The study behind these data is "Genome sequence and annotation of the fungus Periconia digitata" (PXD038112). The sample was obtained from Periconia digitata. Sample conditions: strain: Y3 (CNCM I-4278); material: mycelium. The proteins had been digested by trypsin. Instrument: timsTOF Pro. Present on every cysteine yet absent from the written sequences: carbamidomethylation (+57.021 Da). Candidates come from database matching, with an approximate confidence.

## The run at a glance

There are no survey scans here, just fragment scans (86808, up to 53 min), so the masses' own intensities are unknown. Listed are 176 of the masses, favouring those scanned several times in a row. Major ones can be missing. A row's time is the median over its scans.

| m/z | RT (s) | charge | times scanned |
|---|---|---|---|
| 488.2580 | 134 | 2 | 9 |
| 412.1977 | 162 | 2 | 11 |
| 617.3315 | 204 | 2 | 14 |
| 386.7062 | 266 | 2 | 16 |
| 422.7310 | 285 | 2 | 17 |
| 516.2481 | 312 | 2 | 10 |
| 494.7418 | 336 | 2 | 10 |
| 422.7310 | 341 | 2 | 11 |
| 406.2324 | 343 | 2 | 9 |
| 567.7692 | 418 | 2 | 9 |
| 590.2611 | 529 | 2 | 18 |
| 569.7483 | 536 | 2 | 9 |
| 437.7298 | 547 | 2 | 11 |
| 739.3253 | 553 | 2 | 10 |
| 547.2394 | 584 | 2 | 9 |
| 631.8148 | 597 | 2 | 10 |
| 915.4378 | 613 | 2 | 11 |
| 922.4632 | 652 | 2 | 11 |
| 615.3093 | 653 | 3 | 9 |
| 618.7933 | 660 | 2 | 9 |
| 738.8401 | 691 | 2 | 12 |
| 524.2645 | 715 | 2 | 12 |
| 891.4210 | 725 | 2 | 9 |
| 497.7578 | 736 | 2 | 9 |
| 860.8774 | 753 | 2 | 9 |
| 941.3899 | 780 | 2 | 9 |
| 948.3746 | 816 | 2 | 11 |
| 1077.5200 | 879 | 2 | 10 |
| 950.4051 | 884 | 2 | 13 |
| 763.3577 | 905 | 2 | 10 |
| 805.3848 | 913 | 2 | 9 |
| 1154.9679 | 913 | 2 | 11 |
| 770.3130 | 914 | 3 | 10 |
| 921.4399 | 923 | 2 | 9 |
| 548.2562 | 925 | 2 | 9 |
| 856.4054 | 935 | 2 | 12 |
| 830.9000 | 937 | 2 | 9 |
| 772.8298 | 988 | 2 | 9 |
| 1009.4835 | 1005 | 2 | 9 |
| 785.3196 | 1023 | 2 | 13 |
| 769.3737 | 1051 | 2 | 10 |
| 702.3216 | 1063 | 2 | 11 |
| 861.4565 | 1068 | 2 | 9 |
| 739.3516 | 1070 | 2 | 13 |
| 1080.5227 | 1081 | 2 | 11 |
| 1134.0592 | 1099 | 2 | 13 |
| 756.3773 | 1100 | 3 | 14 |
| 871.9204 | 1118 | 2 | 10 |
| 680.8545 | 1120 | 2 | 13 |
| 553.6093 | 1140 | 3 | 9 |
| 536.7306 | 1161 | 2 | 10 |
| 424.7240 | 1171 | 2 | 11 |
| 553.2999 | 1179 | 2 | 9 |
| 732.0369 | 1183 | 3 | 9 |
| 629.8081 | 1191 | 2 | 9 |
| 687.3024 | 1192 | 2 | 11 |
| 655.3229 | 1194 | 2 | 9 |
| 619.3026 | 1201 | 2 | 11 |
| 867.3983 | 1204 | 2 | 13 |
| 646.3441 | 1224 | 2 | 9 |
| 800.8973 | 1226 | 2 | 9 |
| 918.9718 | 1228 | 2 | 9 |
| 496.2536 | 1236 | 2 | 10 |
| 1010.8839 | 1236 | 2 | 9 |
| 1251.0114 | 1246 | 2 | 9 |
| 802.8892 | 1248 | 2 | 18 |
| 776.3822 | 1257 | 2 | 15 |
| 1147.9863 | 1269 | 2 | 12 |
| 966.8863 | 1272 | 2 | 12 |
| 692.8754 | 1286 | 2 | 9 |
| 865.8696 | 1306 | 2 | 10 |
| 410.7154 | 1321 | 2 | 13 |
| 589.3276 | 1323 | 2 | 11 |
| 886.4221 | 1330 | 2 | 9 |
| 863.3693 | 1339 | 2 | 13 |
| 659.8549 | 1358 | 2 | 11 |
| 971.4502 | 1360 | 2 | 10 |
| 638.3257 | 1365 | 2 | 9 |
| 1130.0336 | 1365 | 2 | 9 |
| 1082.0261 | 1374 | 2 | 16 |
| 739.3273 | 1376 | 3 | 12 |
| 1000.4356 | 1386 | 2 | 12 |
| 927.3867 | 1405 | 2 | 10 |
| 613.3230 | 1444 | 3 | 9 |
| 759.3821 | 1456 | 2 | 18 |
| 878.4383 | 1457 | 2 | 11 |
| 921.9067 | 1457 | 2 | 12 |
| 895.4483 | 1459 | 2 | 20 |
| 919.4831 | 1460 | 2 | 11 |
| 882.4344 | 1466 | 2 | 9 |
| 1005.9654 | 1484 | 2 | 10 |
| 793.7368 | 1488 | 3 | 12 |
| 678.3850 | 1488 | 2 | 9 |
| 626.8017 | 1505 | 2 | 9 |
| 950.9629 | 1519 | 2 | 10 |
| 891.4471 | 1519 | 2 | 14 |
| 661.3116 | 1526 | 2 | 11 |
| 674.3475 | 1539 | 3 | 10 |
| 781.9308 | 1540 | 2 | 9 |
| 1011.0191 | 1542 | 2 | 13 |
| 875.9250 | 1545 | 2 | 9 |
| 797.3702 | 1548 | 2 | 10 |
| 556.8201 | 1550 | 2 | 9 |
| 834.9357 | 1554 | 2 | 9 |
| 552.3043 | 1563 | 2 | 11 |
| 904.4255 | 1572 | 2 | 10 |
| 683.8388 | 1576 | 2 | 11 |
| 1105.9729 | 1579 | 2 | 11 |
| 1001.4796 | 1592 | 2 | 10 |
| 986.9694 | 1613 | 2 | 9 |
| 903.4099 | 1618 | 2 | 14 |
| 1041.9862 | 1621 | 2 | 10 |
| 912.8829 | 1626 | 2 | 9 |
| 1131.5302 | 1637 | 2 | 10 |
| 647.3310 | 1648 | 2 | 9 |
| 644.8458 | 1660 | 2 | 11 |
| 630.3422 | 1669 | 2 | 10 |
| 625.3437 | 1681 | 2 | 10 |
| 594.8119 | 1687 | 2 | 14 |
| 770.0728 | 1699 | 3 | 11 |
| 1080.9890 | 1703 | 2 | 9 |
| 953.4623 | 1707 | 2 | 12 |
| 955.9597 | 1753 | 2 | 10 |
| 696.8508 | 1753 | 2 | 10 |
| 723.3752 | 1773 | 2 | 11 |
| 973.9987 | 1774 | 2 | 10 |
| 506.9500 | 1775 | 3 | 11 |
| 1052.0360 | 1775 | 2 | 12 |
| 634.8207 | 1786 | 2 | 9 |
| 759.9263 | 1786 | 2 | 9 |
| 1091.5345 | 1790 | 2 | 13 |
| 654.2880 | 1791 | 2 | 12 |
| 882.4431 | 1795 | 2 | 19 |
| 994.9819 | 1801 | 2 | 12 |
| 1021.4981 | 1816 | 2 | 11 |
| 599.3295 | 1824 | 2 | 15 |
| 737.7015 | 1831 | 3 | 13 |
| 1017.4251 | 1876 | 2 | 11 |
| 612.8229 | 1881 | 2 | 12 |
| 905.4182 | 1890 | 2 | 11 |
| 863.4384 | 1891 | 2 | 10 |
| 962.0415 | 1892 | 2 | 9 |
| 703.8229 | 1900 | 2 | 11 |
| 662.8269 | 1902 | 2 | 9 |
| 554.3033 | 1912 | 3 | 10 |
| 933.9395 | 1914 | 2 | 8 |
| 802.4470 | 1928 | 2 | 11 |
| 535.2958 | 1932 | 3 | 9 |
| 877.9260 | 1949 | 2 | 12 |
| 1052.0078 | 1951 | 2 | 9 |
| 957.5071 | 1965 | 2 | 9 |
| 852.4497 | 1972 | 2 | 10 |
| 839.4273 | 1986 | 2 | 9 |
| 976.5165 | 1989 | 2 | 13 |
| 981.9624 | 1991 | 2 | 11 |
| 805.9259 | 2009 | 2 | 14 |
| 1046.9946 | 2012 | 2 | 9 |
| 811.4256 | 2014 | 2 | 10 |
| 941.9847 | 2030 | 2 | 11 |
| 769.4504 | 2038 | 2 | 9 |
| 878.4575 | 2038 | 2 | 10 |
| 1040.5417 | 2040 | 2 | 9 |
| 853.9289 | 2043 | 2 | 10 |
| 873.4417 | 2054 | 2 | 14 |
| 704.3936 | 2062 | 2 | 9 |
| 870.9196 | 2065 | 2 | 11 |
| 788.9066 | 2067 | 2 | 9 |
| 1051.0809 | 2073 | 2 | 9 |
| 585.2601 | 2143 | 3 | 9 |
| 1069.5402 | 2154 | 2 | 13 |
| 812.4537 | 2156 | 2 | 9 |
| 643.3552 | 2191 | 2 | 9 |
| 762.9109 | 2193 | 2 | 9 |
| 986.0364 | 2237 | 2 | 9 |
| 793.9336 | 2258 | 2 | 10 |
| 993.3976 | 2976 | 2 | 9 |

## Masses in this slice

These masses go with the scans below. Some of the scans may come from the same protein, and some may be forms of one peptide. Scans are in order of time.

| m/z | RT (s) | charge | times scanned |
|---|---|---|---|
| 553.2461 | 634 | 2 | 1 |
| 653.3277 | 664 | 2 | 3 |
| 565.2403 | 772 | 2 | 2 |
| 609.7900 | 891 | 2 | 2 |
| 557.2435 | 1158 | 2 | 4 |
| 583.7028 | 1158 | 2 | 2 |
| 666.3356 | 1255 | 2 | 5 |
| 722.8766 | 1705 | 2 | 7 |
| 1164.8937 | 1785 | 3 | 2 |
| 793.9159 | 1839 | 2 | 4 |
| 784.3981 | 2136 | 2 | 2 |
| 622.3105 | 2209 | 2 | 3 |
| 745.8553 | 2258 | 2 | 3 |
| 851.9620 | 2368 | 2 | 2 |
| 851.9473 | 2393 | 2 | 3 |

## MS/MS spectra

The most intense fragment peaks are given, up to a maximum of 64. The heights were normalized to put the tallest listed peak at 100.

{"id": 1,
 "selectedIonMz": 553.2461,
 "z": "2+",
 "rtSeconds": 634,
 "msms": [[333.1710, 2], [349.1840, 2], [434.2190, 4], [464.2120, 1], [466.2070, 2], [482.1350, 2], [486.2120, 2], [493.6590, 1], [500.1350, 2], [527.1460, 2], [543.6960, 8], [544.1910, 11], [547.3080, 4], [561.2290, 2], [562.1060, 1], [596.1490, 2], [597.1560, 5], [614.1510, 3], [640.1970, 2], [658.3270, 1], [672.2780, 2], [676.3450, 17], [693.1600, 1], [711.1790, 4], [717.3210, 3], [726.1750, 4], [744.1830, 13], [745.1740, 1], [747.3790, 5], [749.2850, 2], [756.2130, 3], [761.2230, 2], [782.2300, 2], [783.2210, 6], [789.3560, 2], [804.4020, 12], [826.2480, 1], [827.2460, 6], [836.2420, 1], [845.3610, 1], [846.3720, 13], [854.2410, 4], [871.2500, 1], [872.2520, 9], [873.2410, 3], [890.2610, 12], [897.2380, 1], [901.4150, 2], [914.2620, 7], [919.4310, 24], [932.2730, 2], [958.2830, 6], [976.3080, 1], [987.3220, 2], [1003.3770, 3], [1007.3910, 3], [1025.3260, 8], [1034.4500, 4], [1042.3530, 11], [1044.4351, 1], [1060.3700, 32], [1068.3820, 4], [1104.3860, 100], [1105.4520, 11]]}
Proposed sequence: ADDGAEITADK
Probability correct: 0.99
Protein: Large ribosomal subunit protein P1 (PDIGIT_LOCUS11684, A0A9W4XNM5)
Fragment ions: {"919.4310": "y9", "676.3450": "y6", "804.4020": "y8", "747.3790": "y7", "547.3080": "y5", "1034.4500": "y10", "434.2190": "y4", "672.2780": "b7", "901.4150": "y9-H2O", "333.1710": "y3", "658.3270": "y6-H2O"}

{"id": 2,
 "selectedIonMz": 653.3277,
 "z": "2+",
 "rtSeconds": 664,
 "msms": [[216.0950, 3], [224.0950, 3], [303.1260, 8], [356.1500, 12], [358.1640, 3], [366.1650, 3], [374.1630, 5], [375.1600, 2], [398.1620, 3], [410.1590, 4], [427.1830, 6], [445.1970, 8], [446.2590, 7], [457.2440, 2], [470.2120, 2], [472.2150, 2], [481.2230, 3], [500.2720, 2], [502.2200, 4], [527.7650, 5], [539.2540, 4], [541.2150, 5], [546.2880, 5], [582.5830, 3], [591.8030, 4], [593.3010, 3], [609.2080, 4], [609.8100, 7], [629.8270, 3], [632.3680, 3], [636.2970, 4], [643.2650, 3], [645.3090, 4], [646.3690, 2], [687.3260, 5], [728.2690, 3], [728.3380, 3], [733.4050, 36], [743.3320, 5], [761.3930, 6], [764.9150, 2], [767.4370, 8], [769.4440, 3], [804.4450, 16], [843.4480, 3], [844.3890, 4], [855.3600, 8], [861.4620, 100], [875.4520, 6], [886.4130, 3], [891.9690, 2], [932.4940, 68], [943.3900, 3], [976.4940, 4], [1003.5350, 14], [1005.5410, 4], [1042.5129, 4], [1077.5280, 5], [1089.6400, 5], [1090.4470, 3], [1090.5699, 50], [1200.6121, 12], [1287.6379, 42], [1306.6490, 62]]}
Proposed sequence: SQSAAGASTVEAVK
Probability correct: 0.99
Protein: Tricarboxylate transport protein (PDIGIT_LOCUS2255, A0A9W4U4T0)
Fragment ions: {"861.4620": "y9", "932.4940": "y10", "1090.5699": "y12", "733.4050": "y7", "804.4450": "y8", "1003.5350": "y11", "356.1500": "b4-H2O", "1200.6121": "y13-H2O", "303.1260": "b3", "445.1970": "b5", "609.8100": "y13^2", "446.2590": "y4", "427.1830": "b5-H2O", "374.1630": "b4", "743.3320": "b9-H2O", "502.2200": "b6", "216.0950": "b2", "843.4480": "y9-H2O", "643.2650": "b8-NH3", "646.3690": "y6"}

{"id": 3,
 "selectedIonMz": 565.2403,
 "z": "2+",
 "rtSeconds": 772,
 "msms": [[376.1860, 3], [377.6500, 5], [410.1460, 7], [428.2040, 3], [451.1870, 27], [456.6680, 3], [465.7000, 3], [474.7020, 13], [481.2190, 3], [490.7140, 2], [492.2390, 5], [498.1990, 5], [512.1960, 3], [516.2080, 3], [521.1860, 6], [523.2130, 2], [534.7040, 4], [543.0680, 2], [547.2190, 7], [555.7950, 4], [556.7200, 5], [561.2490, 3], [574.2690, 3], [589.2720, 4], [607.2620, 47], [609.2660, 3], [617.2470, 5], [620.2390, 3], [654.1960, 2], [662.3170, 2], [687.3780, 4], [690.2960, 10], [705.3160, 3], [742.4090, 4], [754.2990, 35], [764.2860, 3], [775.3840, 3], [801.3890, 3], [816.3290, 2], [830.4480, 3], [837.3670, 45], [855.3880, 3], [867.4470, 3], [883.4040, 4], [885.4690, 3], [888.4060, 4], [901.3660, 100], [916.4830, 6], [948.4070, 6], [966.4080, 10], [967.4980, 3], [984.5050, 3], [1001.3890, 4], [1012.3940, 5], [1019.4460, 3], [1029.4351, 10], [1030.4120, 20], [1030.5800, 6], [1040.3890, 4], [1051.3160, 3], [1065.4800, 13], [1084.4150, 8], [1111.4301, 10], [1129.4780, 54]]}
Proposed sequence: VEFM[Oxidation]DDTTR
Probability correct: 0.99
Protein: 40S ribosomal protein S28 (PDIGIT_LOCUS14919, A0A9W4XRM7)
Fragment ions: {"901.3660": "y7", "1129.4780": "p", "607.2620": "y5", "837.3670": "y7-CH4SO", "754.2990": "y6", "451.1870": "y7^2", "1030.4120": "y8", "690.2960": "y6-CH4SO", "966.4080": "y8-CH4SO", "1012.3940": "y8-H2O", "556.7200": "p-NH3^2", "377.6500": "y6^2", "492.2390": "y4", "376.1860": "b3", "620.2390": "b5-H2O", "523.2130": "b4"}

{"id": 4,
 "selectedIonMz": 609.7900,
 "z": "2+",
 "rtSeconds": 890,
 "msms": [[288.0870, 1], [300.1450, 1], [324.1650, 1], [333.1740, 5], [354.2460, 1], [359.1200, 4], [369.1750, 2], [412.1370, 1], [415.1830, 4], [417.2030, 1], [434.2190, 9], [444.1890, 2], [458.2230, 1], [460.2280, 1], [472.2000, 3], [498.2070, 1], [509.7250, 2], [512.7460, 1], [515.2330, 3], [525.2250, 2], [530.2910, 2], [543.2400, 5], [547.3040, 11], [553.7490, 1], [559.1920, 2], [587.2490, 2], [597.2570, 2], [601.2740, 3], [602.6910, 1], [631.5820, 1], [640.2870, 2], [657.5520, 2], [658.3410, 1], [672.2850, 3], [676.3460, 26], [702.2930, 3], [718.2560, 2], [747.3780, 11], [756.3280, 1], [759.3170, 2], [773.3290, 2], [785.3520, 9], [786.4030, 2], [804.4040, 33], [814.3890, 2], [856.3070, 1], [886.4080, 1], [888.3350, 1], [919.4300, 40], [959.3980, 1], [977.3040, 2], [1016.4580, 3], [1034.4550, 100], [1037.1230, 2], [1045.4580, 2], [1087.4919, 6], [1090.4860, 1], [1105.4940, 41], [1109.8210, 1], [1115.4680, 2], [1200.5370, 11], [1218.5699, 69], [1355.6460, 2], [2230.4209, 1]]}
Relative to scan 1, the neutral mass is about 113.09 Da heavier. Shared peaks include that scan's y3, y4, y5, y6, y7, y8, y9 and y10.
Proposed sequence: LADDGAEITADK
Probability correct: 0.99
Protein: Large ribosomal subunit protein P1 (PDIGIT_LOCUS11684, A0A9W4XNM5)
Fragment ions: {"1034.4550": "y10", "1218.5699": "p", "1105.4940": "y11", "919.4300": "y9", "804.4040": "y8", "676.3460": "y6", "747.3780": "y7", "547.3040": "y5", "434.2190": "y4", "543.2400": "b6", "333.1740": "y3", "415.1830": "b4", "359.1200": "internal ADDG", "472.2000": "b5", "672.2850": "b7", "601.2740": "p-NH3^2", "525.2250": "b6-H2O", "886.4080": "b9", "658.3410": "y6-H2O"}

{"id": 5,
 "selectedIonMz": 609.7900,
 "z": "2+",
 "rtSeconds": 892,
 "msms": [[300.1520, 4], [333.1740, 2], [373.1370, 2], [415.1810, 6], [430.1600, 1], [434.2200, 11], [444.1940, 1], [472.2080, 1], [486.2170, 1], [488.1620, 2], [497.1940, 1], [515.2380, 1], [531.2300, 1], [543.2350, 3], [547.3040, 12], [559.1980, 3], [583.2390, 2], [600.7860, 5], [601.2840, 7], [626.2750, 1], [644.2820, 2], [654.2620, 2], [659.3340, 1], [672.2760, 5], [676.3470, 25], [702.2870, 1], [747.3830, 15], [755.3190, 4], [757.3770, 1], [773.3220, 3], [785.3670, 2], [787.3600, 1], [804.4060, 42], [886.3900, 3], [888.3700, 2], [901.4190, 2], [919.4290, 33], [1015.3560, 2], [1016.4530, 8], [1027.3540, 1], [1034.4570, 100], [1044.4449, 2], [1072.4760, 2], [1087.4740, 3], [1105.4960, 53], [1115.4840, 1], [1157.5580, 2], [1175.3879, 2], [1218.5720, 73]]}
The same precursor as scan 4 and at about the same time. The peaks in common include that scan's y4, y5, y6, y7, y8, y9, y10 and y11.
Proposed sequence: LADDGAEITADK
Probability correct: 0.99
Protein: Large ribosomal subunit protein P1 (PDIGIT_LOCUS11684, A0A9W4XNM5)
Fragment ions: {"1034.4570": "y10", "1218.5720": "p", "1105.4960": "y11", "804.4060": "y8", "919.4290": "y9", "676.3470": "y6", "747.3830": "y7", "547.3040": "y5", "434.2200": "y4", "1016.4530": "y10-H2O", "601.2840": "p-NH3^2", "415.1810": "b4", "672.2760": "b7", "600.7860": "p-H2O^2", "300.1520": "b3", "1087.4740": "y11-H2O", "543.2350": "b6", "333.1740": "y3", "785.3670": "b8", "1072.4760": "b11", "901.4190": "y9-H2O", "644.2820": "a7", "654.2620": "b7-H2O", "472.2080": "b5"}

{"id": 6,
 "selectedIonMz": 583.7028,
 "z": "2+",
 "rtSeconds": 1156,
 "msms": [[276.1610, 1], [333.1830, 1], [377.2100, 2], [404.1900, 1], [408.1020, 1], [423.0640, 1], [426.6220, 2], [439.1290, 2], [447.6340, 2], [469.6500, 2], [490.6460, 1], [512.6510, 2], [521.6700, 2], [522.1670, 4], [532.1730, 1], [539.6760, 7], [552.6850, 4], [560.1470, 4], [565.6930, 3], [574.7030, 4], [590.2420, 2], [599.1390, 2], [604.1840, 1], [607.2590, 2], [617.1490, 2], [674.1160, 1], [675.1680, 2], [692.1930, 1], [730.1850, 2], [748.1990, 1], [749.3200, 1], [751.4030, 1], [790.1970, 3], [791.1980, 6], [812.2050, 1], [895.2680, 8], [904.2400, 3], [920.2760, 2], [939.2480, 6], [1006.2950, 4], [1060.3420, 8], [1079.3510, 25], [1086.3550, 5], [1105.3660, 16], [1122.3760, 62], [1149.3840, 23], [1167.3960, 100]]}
Proposed sequence: not identified

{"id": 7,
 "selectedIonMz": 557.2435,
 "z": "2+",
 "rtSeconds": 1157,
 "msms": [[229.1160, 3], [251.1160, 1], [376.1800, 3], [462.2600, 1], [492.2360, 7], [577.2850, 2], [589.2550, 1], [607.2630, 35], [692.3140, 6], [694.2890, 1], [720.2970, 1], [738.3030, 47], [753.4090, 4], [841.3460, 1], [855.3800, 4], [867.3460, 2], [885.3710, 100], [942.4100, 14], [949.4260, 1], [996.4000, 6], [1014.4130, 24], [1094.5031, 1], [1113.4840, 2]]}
Relative to scan 3, the neutral mass is about 15.99 Da lighter. Recurring here: scan 3's b3, y4 and y5. Shifted by that mass: scan 3's y6 to 738.3030, y7 to 885.3710, y8 to 1014.4130.
Proposed sequence: VEFMDDTTR
Probability correct: 0.99
Protein: 40S ribosomal protein S28 (PDIGIT_LOCUS14919, A0A9W4XRM7)
Fragment ions: {"885.3710": "y7", "738.3030": "y6", "607.2630": "y5", "1014.4130": "y8", "492.2360": "y4", "996.4000": "y8-H2O", "229.1160": "b2", "376.1800": "b3", "1113.4840": "p", "589.2550": "y5-H2O", "720.2970": "y6-H2O"}

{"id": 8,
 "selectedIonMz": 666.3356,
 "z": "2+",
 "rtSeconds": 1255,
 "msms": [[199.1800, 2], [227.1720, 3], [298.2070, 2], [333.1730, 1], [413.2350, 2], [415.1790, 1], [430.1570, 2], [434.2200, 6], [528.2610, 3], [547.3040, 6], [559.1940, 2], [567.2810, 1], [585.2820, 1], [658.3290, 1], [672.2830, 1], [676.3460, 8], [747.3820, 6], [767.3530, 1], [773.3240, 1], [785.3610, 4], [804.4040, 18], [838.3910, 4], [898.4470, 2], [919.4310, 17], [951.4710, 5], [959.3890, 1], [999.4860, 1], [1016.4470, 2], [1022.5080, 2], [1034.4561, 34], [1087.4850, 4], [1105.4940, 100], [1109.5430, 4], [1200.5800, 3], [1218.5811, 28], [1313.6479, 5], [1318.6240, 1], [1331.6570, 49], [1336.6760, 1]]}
Against scan 4, this peptide measures about 113.09 Da heavier. Shared peaks include scan 4's y4, y5, y6, y7, y8, y9, y10 and y11. Shifted by that mass: scan 4's b4 to 528.2610 (b5 here), b5 to 585.2820 (b6 here), b7 to 785.3610 (b8 here), b9 to 999.4860 (b10 here).
Proposed sequence: ILADDGAEITADK
Probability correct: 0.99
Protein: Large ribosomal subunit protein P1 (PDIGIT_LOCUS11684, A0A9W4XNM5)
Fragment ions: {"1105.4940": "y11", "1331.6570": "p", "1034.4561": "y10", "1218.5811": "y12", "804.4040": "y8", "919.4310": "y9", "676.3460": "y6", "747.3820": "y7", "434.2200": "y4", "547.3040": "y5", "1087.4850": "y11-H2O", "785.3610": "b8", "227.1720": "b2", "528.2610": "b5", "1200.5800": "y12-H2O", "199.1800": "a2", "298.2070": "b3", "898.4470": "b9", "1016.4470": "y10-H2O", "413.2350": "b4", "585.2820": "b6", "658.3290": "y6-H2O", "333.1730": "y3", "999.4860": "b10", "415.1790": "internal LADD", "567.2810": "b6-H2O", "767.3530": "b8-H2O"}

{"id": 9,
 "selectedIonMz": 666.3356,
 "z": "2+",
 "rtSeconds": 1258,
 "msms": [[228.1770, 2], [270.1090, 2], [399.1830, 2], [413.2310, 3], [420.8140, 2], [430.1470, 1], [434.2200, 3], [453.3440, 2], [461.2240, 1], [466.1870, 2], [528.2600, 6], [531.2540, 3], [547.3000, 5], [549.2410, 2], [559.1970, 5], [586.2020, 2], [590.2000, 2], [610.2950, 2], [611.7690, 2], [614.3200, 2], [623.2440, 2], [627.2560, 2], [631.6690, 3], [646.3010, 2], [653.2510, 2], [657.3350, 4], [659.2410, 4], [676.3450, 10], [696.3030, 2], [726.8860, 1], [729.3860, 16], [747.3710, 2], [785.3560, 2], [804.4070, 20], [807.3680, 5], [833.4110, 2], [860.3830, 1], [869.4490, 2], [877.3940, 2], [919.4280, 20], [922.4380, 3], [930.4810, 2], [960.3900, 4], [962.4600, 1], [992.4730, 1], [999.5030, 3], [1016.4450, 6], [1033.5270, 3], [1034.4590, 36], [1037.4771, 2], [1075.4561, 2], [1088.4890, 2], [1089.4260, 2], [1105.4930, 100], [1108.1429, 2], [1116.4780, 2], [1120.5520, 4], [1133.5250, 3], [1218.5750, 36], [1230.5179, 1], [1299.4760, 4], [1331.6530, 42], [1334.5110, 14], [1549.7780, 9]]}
The same precursor as scan 8 and at about the same time. Recurring here: scan 8's y5, y6, y7, y8, y9, y10, y11 and y12.
Proposed sequence: ILADDGAEITADK
Probability correct: 0.99
Protein: Large ribosomal subunit protein P1 (PDIGIT_LOCUS11684, A0A9W4XNM5)
Fragment ions: {"1105.4930": "y11", "1331.6530": "p", "1218.5750": "y12", "1034.4590": "y10", "919.4280": "y9", "804.4070": "y8", "676.3450": "y6", "1016.4450": "y10-H2O", "528.2600": "b5", "547.3000": "y5", "657.3350": "p-H2O^2", "434.2200": "y4", "413.2310": "b4", "999.5030": "b10", "747.3710": "y7", "785.3560": "b8"}

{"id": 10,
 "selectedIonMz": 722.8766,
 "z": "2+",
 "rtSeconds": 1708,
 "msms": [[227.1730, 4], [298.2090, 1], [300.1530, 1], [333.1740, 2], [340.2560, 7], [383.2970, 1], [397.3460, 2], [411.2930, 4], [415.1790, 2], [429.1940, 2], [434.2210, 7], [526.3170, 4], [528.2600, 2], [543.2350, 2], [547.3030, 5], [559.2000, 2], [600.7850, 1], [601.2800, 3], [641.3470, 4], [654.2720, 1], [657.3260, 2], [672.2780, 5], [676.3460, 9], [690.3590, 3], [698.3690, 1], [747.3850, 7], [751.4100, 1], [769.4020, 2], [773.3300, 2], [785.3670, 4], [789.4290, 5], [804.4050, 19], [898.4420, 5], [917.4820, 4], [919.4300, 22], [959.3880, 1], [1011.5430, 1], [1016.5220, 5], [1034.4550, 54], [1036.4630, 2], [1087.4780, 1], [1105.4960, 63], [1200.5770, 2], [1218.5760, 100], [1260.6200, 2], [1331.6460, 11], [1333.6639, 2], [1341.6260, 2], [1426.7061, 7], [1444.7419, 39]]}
Relative to scan 8, this peptide measures about 113.08 Da heavier. Recurring here: scan 8's y5, y6, y7, y8, y9, y10, y11 and y12. Moved by the same mass: scan 8's b3 to 411.2930 (b4 here), b4 to 526.3170 (b5 here), b5 to 641.3470 (b6 here), b6 to 698.3690 (b7 here), b8 to 898.4420 (b9 here).
Proposed sequence: LILADDGAEITADK
Probability correct: 0.99
Protein: Large ribosomal subunit protein P1 (PDIGIT_LOCUS11684, A0A9W4XNM5)
Fragment ions: {"1218.5760": "y12", "1105.4960": "y11", "1034.4550": "y10", "1444.7419": "p", "919.4300": "y9", "804.4050": "y8", "1331.6460": "y13", "676.3460": "y6", "340.2560": "b3", "434.2210": "y4", "747.3850": "y7", "547.3030": "y5", "898.4420": "b9", "641.3470": "b6", "411.2930": "b4", "227.1730": "b2", "526.3170": "b5", "601.2800": "y12-NH3^2", "657.3260": "y13-H2O^2", "415.1790": "internal LADD", "333.1740": "y3", "769.4020": "b8", "1200.5770": "y12-H2O", "600.7850": "y12-H2O^2", "1087.4780": "y11-H2O", "300.1530": "internal LAD", "698.3690": "b7", "298.2090": "internal ILA", "383.2970": "a4"}

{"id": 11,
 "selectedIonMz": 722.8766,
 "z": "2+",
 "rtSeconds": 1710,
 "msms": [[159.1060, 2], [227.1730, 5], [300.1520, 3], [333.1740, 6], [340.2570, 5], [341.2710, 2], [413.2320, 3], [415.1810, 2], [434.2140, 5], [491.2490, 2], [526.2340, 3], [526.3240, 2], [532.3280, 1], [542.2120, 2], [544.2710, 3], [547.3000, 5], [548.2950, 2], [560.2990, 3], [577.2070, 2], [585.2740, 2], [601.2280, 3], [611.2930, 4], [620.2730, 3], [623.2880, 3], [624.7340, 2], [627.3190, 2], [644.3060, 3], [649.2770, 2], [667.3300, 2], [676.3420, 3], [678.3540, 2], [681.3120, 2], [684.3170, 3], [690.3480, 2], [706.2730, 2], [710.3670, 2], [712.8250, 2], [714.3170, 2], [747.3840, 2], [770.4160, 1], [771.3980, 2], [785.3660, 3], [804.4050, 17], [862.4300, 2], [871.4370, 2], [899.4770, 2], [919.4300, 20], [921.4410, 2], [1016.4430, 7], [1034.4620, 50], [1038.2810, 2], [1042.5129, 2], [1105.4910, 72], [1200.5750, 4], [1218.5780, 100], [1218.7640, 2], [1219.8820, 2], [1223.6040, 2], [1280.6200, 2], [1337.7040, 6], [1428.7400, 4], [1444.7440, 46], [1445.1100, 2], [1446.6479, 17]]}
The same precursor as scan 10 and at about the same time. Shared peaks include scan 10's y5, y6, y7, y8, y9, y10, y11 and y12.
Proposed sequence: LILADDGAEITADK
Probability correct: 0.99
Protein: Large ribosomal subunit protein P1 (PDIGIT_LOCUS11684, A0A9W4XNM5)
Fragment ions: {"1218.5780": "y12", "1105.4910": "y11", "1034.4620": "y10", "1444.7440": "p", "919.4300": "y9", "804.4050": "y8", "1016.4430": "y10-H2O", "333.1740": "y3", "547.3000": "y5", "227.1730": "b2", "340.2570": "b3", "1200.5750": "y12-H2O", "676.3420": "y6", "300.1520": "internal LAD", "415.1810": "internal LADD", "1280.6200": "b13-H2O", "526.3240": "b5", "747.3840": "y7"}

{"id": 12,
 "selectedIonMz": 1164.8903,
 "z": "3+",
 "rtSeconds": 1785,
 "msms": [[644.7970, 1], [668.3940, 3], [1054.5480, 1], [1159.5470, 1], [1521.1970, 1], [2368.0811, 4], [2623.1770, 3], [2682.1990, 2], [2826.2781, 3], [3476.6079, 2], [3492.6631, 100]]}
Proposed sequence: DLLLNVGSGGGAAPAAGGAAAGGAADAAAPAEEEKEEEK
Probability correct: 0.60
Protein: Large ribosomal subunit protein P1 (PDIGIT_LOCUS11684, A0A9W4XNM5), if the peptide is right
Fragment ions: {"3492.6631": "p", "2368.0811": "y26", "668.3940": "b6", "1054.5480": "b12", "644.7970": "y11^2"}

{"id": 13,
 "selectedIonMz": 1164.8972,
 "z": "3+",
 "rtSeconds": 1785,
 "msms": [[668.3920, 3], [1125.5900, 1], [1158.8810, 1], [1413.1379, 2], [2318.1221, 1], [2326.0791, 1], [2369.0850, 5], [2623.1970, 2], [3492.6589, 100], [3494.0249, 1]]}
Proposed sequence: DLLLNVGSGGGAAPAAGGAAAGGAADAAAPAEEEKEEEK
Probability correct: 0.60
Protein: Large ribosomal subunit protein P1 (PDIGIT_LOCUS11684, A0A9W4XNM5), if the peptide is right
Fragment ions: {"3492.6589": "p", "668.3920": "b6", "1413.1379": "y33^2", "1158.8810": "p-H2O^3", "1125.5900": "b13"}

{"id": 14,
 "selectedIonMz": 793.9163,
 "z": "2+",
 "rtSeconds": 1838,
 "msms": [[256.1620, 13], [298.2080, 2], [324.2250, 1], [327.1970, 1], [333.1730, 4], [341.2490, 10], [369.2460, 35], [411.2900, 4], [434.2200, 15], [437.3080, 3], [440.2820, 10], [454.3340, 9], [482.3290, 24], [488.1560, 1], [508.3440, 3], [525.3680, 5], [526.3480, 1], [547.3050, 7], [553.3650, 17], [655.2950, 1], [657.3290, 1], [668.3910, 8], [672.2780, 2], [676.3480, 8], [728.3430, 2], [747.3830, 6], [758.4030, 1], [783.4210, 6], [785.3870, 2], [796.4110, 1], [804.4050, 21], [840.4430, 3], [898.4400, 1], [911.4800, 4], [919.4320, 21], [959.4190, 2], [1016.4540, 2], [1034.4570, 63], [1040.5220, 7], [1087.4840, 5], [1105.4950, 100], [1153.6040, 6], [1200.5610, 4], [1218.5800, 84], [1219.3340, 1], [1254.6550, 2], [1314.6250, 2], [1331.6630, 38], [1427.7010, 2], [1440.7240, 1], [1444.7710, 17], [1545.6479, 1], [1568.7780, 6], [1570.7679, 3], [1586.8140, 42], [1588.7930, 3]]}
Against scan 10, the neutral mass is about 142.08 Da heavier. Recurring here: scan 10's y6, y7, y8, y9, y10, y11, y12 and y13. Shifted by that mass: that scan's b2 to 369.2460 (b4 here), b3 to 482.3290 (b5 here), b4 to 553.3650 (b6 here), b5 to 668.3910 (b7 here), b6 to 783.4210 (b8 here).
Proposed sequence: AALILADDGAEITADK
Probability correct: 0.99
Protein: Large ribosomal subunit protein P1 (PDIGIT_LOCUS11684, A0A9W4XNM5)
Fragment ions: {"1105.4950": "y11", "1218.5800": "y12", "1034.4570": "y10", "1586.8140": "p", "1331.6630": "y13", "369.2460": "b4", "482.3290": "b5", "919.4320": "y9", "804.4050": "y8", "553.3650": "b6", "434.2200": "y4", "256.1620": "b3", "454.3340": "a5", "668.3910": "b7", "676.3480": "y6", "547.3050": "y5", "1040.5220": "b11", "783.4210": "b8", "1153.6040": "b12", "747.3830": "y7", "1087.4840": "y11-H2O", "1200.5610": "y12-H2O", "911.4800": "b10", "333.1730": "y3", "840.4430": "b9", "1254.6550": "b13", "1016.4540": "y10-H2O", "1314.6250": "y13-NH3", "758.4030": "y15^2", "1440.7240": "b15", "657.3290": "y13-H2O^2"}

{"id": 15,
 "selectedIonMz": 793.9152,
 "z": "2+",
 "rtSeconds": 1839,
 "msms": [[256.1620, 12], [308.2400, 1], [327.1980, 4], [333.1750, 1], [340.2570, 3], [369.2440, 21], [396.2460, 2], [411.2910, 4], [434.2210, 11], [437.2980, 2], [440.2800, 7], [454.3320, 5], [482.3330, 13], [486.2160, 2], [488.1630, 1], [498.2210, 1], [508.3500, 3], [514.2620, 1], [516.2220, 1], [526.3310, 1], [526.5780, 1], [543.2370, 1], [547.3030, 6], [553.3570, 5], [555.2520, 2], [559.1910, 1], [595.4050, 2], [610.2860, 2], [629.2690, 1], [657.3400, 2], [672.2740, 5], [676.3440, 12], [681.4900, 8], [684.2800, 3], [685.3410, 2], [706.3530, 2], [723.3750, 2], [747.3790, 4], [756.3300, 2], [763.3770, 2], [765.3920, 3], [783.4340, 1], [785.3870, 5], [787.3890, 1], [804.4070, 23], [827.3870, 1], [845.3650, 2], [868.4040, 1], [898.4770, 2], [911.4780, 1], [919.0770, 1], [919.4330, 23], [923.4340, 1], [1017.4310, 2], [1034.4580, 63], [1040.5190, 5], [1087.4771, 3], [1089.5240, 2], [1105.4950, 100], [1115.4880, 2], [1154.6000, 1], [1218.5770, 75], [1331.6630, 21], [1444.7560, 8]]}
The same precursor as scan 14 and at about the same time. Recurring here: that scan's y6, y7, y8, y9, y10, y11, y12 and y13.
Proposed sequence: AALILADDGAEITADK
Probability correct: 0.99
Protein: Large ribosomal subunit protein P1 (PDIGIT_LOCUS11684, A0A9W4XNM5)
Fragment ions: {"1105.4950": "y11", "1218.5770": "y12", "1034.4580": "y10", "919.4330": "y9", "804.4070": "y8", "369.2440": "b4", "1331.6630": "y13", "482.3330": "b5", "676.3440": "y6", "256.1620": "b3", "434.2210": "y4", "1444.7560": "y14", "547.3030": "y5", "1040.5190": "b11", "785.3870": "p-NH3^2", "747.3790": "y7", "411.2910": "internal ALIL", "340.2570": "internal LIL", "1087.4771": "y11-H2O", "1017.4310": "y10-NH3", "911.4780": "b10", "333.1750": "y3", "787.3890": "y8-NH3"}

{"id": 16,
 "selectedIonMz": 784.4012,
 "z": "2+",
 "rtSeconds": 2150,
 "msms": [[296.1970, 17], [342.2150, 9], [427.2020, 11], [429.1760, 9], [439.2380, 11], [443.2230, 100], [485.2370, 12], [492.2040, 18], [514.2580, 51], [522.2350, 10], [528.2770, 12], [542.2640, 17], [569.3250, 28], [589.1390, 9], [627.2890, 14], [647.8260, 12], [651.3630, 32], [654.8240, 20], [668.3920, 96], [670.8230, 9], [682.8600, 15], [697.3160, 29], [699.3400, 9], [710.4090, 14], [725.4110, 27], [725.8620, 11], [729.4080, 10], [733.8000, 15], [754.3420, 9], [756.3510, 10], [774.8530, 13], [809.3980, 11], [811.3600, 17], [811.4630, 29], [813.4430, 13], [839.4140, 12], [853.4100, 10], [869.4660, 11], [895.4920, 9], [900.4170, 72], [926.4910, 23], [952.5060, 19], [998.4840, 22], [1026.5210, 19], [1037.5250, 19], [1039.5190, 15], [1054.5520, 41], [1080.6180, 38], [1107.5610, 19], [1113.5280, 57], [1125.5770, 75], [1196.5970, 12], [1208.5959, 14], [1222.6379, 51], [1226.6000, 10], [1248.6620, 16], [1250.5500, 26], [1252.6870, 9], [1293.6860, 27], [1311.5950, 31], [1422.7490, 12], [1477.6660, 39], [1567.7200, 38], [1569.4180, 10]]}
Proposed sequence: DLLLNVGSGGGAAPAAGGA
Probability correct: 0.99
Protein: Large ribosomal subunit protein P1 (PDIGIT_LOCUS11684, A0A9W4XNM5)
Fragment ions: {"443.2230": "y6", "668.3920": "b6", "1125.5770": "b13", "900.4170": "y13", "1113.5280": "y15", "514.2580": "y7", "1222.6379": "b14", "1054.5520": "b12", "651.3630": "b6-NH3", "569.3250": "b5", "725.4110": "b7", "1293.6860": "b15", "926.4910": "b10", "1107.5610": "b13-H2O", "1037.5250": "b12-NH3", "1208.5959": "y16-H2O", "869.4660": "b9", "756.3510": "y11", "1226.6000": "y16", "699.3400": "y10"}

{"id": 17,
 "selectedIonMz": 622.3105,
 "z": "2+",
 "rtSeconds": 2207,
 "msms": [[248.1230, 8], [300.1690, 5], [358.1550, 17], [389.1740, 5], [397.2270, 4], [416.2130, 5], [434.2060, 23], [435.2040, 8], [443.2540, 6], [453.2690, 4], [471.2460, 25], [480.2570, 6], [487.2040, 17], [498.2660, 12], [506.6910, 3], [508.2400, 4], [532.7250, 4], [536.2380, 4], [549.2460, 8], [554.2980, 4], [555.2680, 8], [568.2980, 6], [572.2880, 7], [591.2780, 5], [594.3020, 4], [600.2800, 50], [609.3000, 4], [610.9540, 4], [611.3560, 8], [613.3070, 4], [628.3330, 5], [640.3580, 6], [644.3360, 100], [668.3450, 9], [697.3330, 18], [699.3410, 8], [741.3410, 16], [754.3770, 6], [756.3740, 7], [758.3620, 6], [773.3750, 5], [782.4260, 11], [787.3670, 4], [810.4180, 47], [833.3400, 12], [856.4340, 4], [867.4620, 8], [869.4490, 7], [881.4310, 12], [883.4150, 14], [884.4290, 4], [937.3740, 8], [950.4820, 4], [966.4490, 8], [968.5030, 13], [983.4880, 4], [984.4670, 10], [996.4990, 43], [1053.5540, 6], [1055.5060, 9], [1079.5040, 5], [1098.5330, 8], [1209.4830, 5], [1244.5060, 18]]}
Proposed sequence: IEDIEPIWTQ
Probability correct: 0.99
Protein: Large ribosomal subunit protein P1 (PDIGIT_LOCUS11684, A0A9W4XNM5)
Fragment ions: {"644.3360": "y5", "600.2800": "b5", "810.4180": "b7", "996.4990": "b8", "471.2460": "b4", "434.2060": "y3", "697.3330": "b6", "358.1550": "b3", "968.5030": "a8", "498.2660": "internal PIWT", "782.4260": "a7", "984.4670": "y8-NH3", "248.1230": "y2", "572.2880": "a5", "869.4490": "y7-NH3", "773.3750": "y6", "300.1690": "internal IW", "983.4880": "y8-H2O", "613.3070": "p-H2O^2", "453.2690": "internal IEPI"}

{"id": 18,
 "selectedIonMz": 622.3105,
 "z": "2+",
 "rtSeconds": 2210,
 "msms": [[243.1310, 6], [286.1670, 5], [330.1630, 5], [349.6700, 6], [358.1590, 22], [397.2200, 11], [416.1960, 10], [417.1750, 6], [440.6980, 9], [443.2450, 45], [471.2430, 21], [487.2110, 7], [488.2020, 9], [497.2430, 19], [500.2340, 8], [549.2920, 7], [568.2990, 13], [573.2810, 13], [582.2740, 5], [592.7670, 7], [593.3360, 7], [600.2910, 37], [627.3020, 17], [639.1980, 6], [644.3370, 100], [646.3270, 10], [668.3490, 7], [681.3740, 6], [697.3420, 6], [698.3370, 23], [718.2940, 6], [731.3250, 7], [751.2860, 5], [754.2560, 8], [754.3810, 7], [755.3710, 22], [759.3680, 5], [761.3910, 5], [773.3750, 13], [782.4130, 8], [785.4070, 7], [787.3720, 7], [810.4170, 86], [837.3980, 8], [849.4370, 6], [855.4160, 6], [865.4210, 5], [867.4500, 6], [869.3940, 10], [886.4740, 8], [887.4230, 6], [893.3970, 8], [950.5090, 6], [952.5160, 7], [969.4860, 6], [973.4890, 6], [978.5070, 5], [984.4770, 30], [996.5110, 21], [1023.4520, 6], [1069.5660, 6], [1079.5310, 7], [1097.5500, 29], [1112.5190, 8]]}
The same precursor as scan 17 and at about the same time. Shared peaks include that scan's b3, b4, b5, b6, b7, b8, y5 and y6.
Proposed sequence: IEDIEPIWTQ
Probability correct: 0.99
Protein: Large ribosomal subunit protein P1 (PDIGIT_LOCUS11684, A0A9W4XNM5)
Fragment ions: {"644.3370": "y5", "810.4170": "b7", "443.2450": "a4", "600.2910": "b5", "984.4770": "y8-NH3", "1097.5500": "b9", "755.3710": "y6-H2O", "358.1590": "b3", "471.2430": "b4", "996.5110": "b8", "627.3020": "y5-NH3", "773.3750": "y6", "397.2200": "internal PIW", "416.1960": "y3-H2O", "1112.5190": "y9-H2O", "886.4740": "y7", "1079.5310": "b9-H2O", "417.1750": "y3-NH3", "697.3420": "b6", "243.1310": "b2", "978.5070": "b8-H2O", "582.2740": "b5-H2O", "330.1630": "a3"}

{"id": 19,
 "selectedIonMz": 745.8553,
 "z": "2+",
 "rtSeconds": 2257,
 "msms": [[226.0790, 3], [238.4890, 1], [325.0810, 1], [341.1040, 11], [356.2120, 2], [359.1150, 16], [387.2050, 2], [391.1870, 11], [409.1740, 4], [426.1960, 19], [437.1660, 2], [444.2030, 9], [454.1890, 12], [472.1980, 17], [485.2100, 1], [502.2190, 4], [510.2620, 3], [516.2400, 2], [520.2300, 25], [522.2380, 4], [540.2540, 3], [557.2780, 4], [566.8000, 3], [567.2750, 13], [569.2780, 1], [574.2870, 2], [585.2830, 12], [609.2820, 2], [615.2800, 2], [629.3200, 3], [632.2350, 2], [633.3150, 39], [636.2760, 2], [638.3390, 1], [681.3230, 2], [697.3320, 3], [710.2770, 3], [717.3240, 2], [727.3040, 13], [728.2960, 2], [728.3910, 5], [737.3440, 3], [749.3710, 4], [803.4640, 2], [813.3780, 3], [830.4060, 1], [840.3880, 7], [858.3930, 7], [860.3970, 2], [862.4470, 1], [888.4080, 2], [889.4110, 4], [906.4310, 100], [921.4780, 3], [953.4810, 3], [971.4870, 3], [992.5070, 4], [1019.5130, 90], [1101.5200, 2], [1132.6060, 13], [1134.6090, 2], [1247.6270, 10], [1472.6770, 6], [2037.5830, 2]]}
Proposed sequence: ENDILCLLESER
Probability correct: 0.99
Protein: 40S ribosomal protein S28 (PDIGIT_LOCUS14919, A0A9W4XRM7)
Fragment ions: {"906.4310": "y7", "1019.5130": "y8", "633.3150": "y5", "520.2300": "y4", "472.1980": "b4", "359.1150": "b3", "727.3040": "b6-H2O", "1132.6060": "y9", "567.2750": "b5-H2O", "454.1890": "b4-H2O", "585.2830": "b5", "341.1040": "b3-H2O", "391.1870": "y3", "1247.6270": "y10", "444.2030": "a4", "840.3880": "b7-H2O", "858.3930": "b7", "728.3910": "y6-H2O", "502.2190": "y4-H2O", "889.4110": "y7-NH3", "971.4870": "b8", "510.2620": "y8^2", "226.0790": "b2-H2O", "566.8000": "y9^2", "737.3440": "p-NH3^2", "953.4810": "b8-H2O", "681.3230": "y11^2", "728.2960": "b6-NH3", "888.4080": "y7-H2O", "356.2120": "internal LLE", "387.2050": "internal ILC", "830.4060": "a7"}

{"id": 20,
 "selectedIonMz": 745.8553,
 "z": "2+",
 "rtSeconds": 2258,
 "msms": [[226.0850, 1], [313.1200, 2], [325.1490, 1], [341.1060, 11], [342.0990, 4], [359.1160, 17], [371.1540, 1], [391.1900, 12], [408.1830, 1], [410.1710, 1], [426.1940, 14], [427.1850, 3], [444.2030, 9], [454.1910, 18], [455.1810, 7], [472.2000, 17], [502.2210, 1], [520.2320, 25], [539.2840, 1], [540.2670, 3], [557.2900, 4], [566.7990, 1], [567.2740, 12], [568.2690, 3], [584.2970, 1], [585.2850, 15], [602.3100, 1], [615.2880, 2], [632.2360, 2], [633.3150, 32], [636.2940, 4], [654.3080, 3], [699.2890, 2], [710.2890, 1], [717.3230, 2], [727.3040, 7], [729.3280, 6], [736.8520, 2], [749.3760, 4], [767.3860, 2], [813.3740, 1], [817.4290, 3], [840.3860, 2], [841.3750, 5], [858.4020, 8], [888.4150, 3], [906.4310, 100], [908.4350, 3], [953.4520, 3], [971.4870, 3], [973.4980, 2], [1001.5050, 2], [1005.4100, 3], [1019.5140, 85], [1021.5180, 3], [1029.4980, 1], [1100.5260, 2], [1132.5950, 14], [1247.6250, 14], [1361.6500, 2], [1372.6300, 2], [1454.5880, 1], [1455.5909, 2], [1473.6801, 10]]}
The same precursor as scan 19 and at about the same time. The peaks in common include that scan's y3, y4, y5, y7, y8, y9, y9^2 and y10.
Proposed sequence: ENDILCLLESER
Probability correct: 0.99
Protein: 40S ribosomal protein S28 (PDIGIT_LOCUS14919, A0A9W4XRM7)
Fragment ions: {"906.4310": "y7", "1019.5140": "y8", "633.3150": "y5", "520.2320": "y4", "454.1910": "b4-H2O", "472.2000": "b4", "359.1160": "b3", "585.2850": "b5", "1247.6250": "y10", "1132.5950": "y9", "391.1900": "y3", "567.2740": "b5-H2O", "341.1060": "b3-H2O", "444.2030": "a4", "858.4020": "b7", "455.1810": "b4-NH3", "727.3040": "b6-H2O", "841.3750": "b7-NH3", "557.2900": "a5", "888.4150": "y7-H2O", "953.4520": "b8-H2O", "971.4870": "b8", "840.3860": "b7-H2O", "1361.6500": "y11", "1001.5050": "y8-H2O", "1100.5260": "b9", "736.8520": "p-H2O^2", "502.2210": "y4-H2O", "226.0850": "b2-H2O", "566.7990": "y9^2"}

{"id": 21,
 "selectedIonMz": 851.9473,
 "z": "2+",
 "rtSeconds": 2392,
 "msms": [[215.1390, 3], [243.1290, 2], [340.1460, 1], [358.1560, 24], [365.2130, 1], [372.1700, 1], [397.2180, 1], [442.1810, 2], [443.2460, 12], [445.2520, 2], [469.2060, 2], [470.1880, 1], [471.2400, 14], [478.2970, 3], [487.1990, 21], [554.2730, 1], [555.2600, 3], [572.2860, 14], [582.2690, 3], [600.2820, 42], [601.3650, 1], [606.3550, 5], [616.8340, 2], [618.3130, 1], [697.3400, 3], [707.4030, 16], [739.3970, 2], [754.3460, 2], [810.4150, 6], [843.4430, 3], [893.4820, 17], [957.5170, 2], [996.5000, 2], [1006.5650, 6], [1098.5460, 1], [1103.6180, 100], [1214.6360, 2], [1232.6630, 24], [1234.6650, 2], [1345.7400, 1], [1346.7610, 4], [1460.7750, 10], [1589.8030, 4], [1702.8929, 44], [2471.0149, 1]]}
Relative to scan 17, the neutral mass is about 459.27 Da heavier. Shared peaks include that scan's b3, b4, b5, b6, b7 and b8. Shifted by that mass: scan 17's y2 to 707.4030 (y6 here), y3 to 893.4820 (y7 here), y5 to 1103.6180 (y9 here), y6 to 1232.6630 (y10 here).
Proposed sequence: IEDIEPIWTQLFAK
Probability correct: 0.99
Protein: Large ribosomal subunit protein P1 (PDIGIT_LOCUS11684, A0A9W4XNM5)
Fragment ions: {"1103.6180": "y9", "1702.8929": "p", "600.2820": "b5", "1232.6630": "y10", "358.1560": "b3", "487.1990": "internal EDIE", "893.4820": "y7", "707.4030": "y6", "572.2860": "a5", "471.2400": "b4", "443.2460": "a4", "1460.7750": "y12", "1006.5650": "y8", "810.4150": "b7", "606.3550": "y5", "1589.8030": "y13", "582.2690": "b5-H2O", "843.4430": "p-NH3^2", "697.3400": "b6", "478.2970": "y4", "215.1390": "a2", "243.1290": "b2", "616.8340": "y10^2", "1214.6360": "y10-H2O", "996.5000": "b8", "365.2130": "y3", "340.1460": "b3-H2O", "397.2180": "internal PIW", "1345.7400": "y11"}

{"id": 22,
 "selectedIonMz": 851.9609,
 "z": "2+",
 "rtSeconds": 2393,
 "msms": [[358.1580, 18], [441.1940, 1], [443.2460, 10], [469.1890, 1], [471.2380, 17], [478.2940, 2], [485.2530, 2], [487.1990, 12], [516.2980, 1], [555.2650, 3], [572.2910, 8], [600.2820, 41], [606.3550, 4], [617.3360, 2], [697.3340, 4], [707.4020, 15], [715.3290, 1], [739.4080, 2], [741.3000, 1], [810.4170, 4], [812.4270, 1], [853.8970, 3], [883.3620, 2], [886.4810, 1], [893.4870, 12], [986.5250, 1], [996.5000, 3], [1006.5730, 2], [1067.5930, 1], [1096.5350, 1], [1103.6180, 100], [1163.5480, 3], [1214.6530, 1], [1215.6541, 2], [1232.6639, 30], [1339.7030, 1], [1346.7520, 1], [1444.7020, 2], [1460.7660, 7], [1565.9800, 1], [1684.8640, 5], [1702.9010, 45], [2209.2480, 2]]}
The same precursor as scan 21 and at about the same time. The peaks in common include scan 21's y4, y5, y6, y7, y8, y9, y10 and y12.
Proposed sequence: IEDIEPIWTQLFAK
Probability correct: 0.90
Protein: Large ribosomal subunit protein P1 (PDIGIT_LOCUS11684, A0A9W4XNM5)
Fragment ions: {"1103.6180": "y9", "1702.9010": "p", "600.2820": "b5", "1232.6639": "y10", "358.1580": "b3", "471.2380": "b4", "707.4020": "y6", "487.1990": "internal EDIE", "893.4870": "y7", "443.2460": "a4", "572.2910": "a5", "1460.7660": "y12", "810.4170": "b7", "606.3550": "y5", "697.3340": "b6", "996.5000": "b8", "1006.5730": "y8", "739.4080": "internal PIWTQL", "478.2940": "y4", "1215.6541": "y10-H2O M+1", "1214.6530": "y10-H2O"}

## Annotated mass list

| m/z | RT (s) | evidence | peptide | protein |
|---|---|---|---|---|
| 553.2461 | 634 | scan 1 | ADDGAEITADK | Large ribosomal subunit protein P1 (A0A9W4XNM5) |
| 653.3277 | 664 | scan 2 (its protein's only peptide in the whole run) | SQSAAGASTVEAVK | Tricarboxylate transport protein (A0A9W4U4T0) (rests on one peptide) |
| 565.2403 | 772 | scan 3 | VEFM[Oxidation]DDTTR | 40S ribosomal protein S28 (A0A9W4XRM7) |
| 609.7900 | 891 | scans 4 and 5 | LADDGAEITADK | Large ribosomal subunit protein P1 (A0A9W4XNM5) |
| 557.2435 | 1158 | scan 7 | VEFMDDTTR | 40S ribosomal protein S28 (A0A9W4XRM7) |
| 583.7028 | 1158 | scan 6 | unassigned | - |
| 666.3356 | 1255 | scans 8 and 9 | ILADDGAEITADK | Large ribosomal subunit protein P1 (A0A9W4XNM5) |
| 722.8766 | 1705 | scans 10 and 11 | LILADDGAEITADK | Large ribosomal subunit protein P1 (A0A9W4XNM5) |
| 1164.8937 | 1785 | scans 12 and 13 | DLLLNVGSGGGAAPAAGGAAAGGAADAAAPAEEEKEEEK (uncertain) | Large ribosomal subunit protein P1 (A0A9W4XNM5), if the peptide is right |
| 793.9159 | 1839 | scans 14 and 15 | AALILADDGAEITADK | Large ribosomal subunit protein P1 (A0A9W4XNM5) |
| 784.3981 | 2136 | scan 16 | DLLLNVGSGGGAAPAAGGA | Large ribosomal subunit protein P1 (A0A9W4XNM5) |
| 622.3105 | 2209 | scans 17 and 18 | IEDIEPIWTQ | Large ribosomal subunit protein P1 (A0A9W4XNM5) |
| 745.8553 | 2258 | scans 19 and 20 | ENDILCLLESER | 40S ribosomal protein S28 (A0A9W4XRM7) |
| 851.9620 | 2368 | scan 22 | IEDIEPIWTQLFAK | Large ribosomal subunit protein P1 (A0A9W4XNM5) |
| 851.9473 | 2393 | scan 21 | IEDIEPIWTQLFAK | Large ribosomal subunit protein P1 (A0A9W4XNM5) |

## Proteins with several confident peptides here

- Scans 1, 4, 5, 8, 9, 10, 11, 14, 15, 16, 17, 18, 21 and 22: 8 peptides of Large ribosomal subunit protein P1 (PDIGIT_LOCUS11684, A0A9W4XNM5). These scans cover residues 11-26, 36-49 and 58-76 of its 109 residues. Scans 12 and 13 may belong here too.
- Scans 3, 7, 19 and 20: 2 peptides of 40S ribosomal protein S28 (PDIGIT_LOCUS14919, A0A9W4XRM7). These scans cover residues 31-39 and 51-62 of its 68 residues.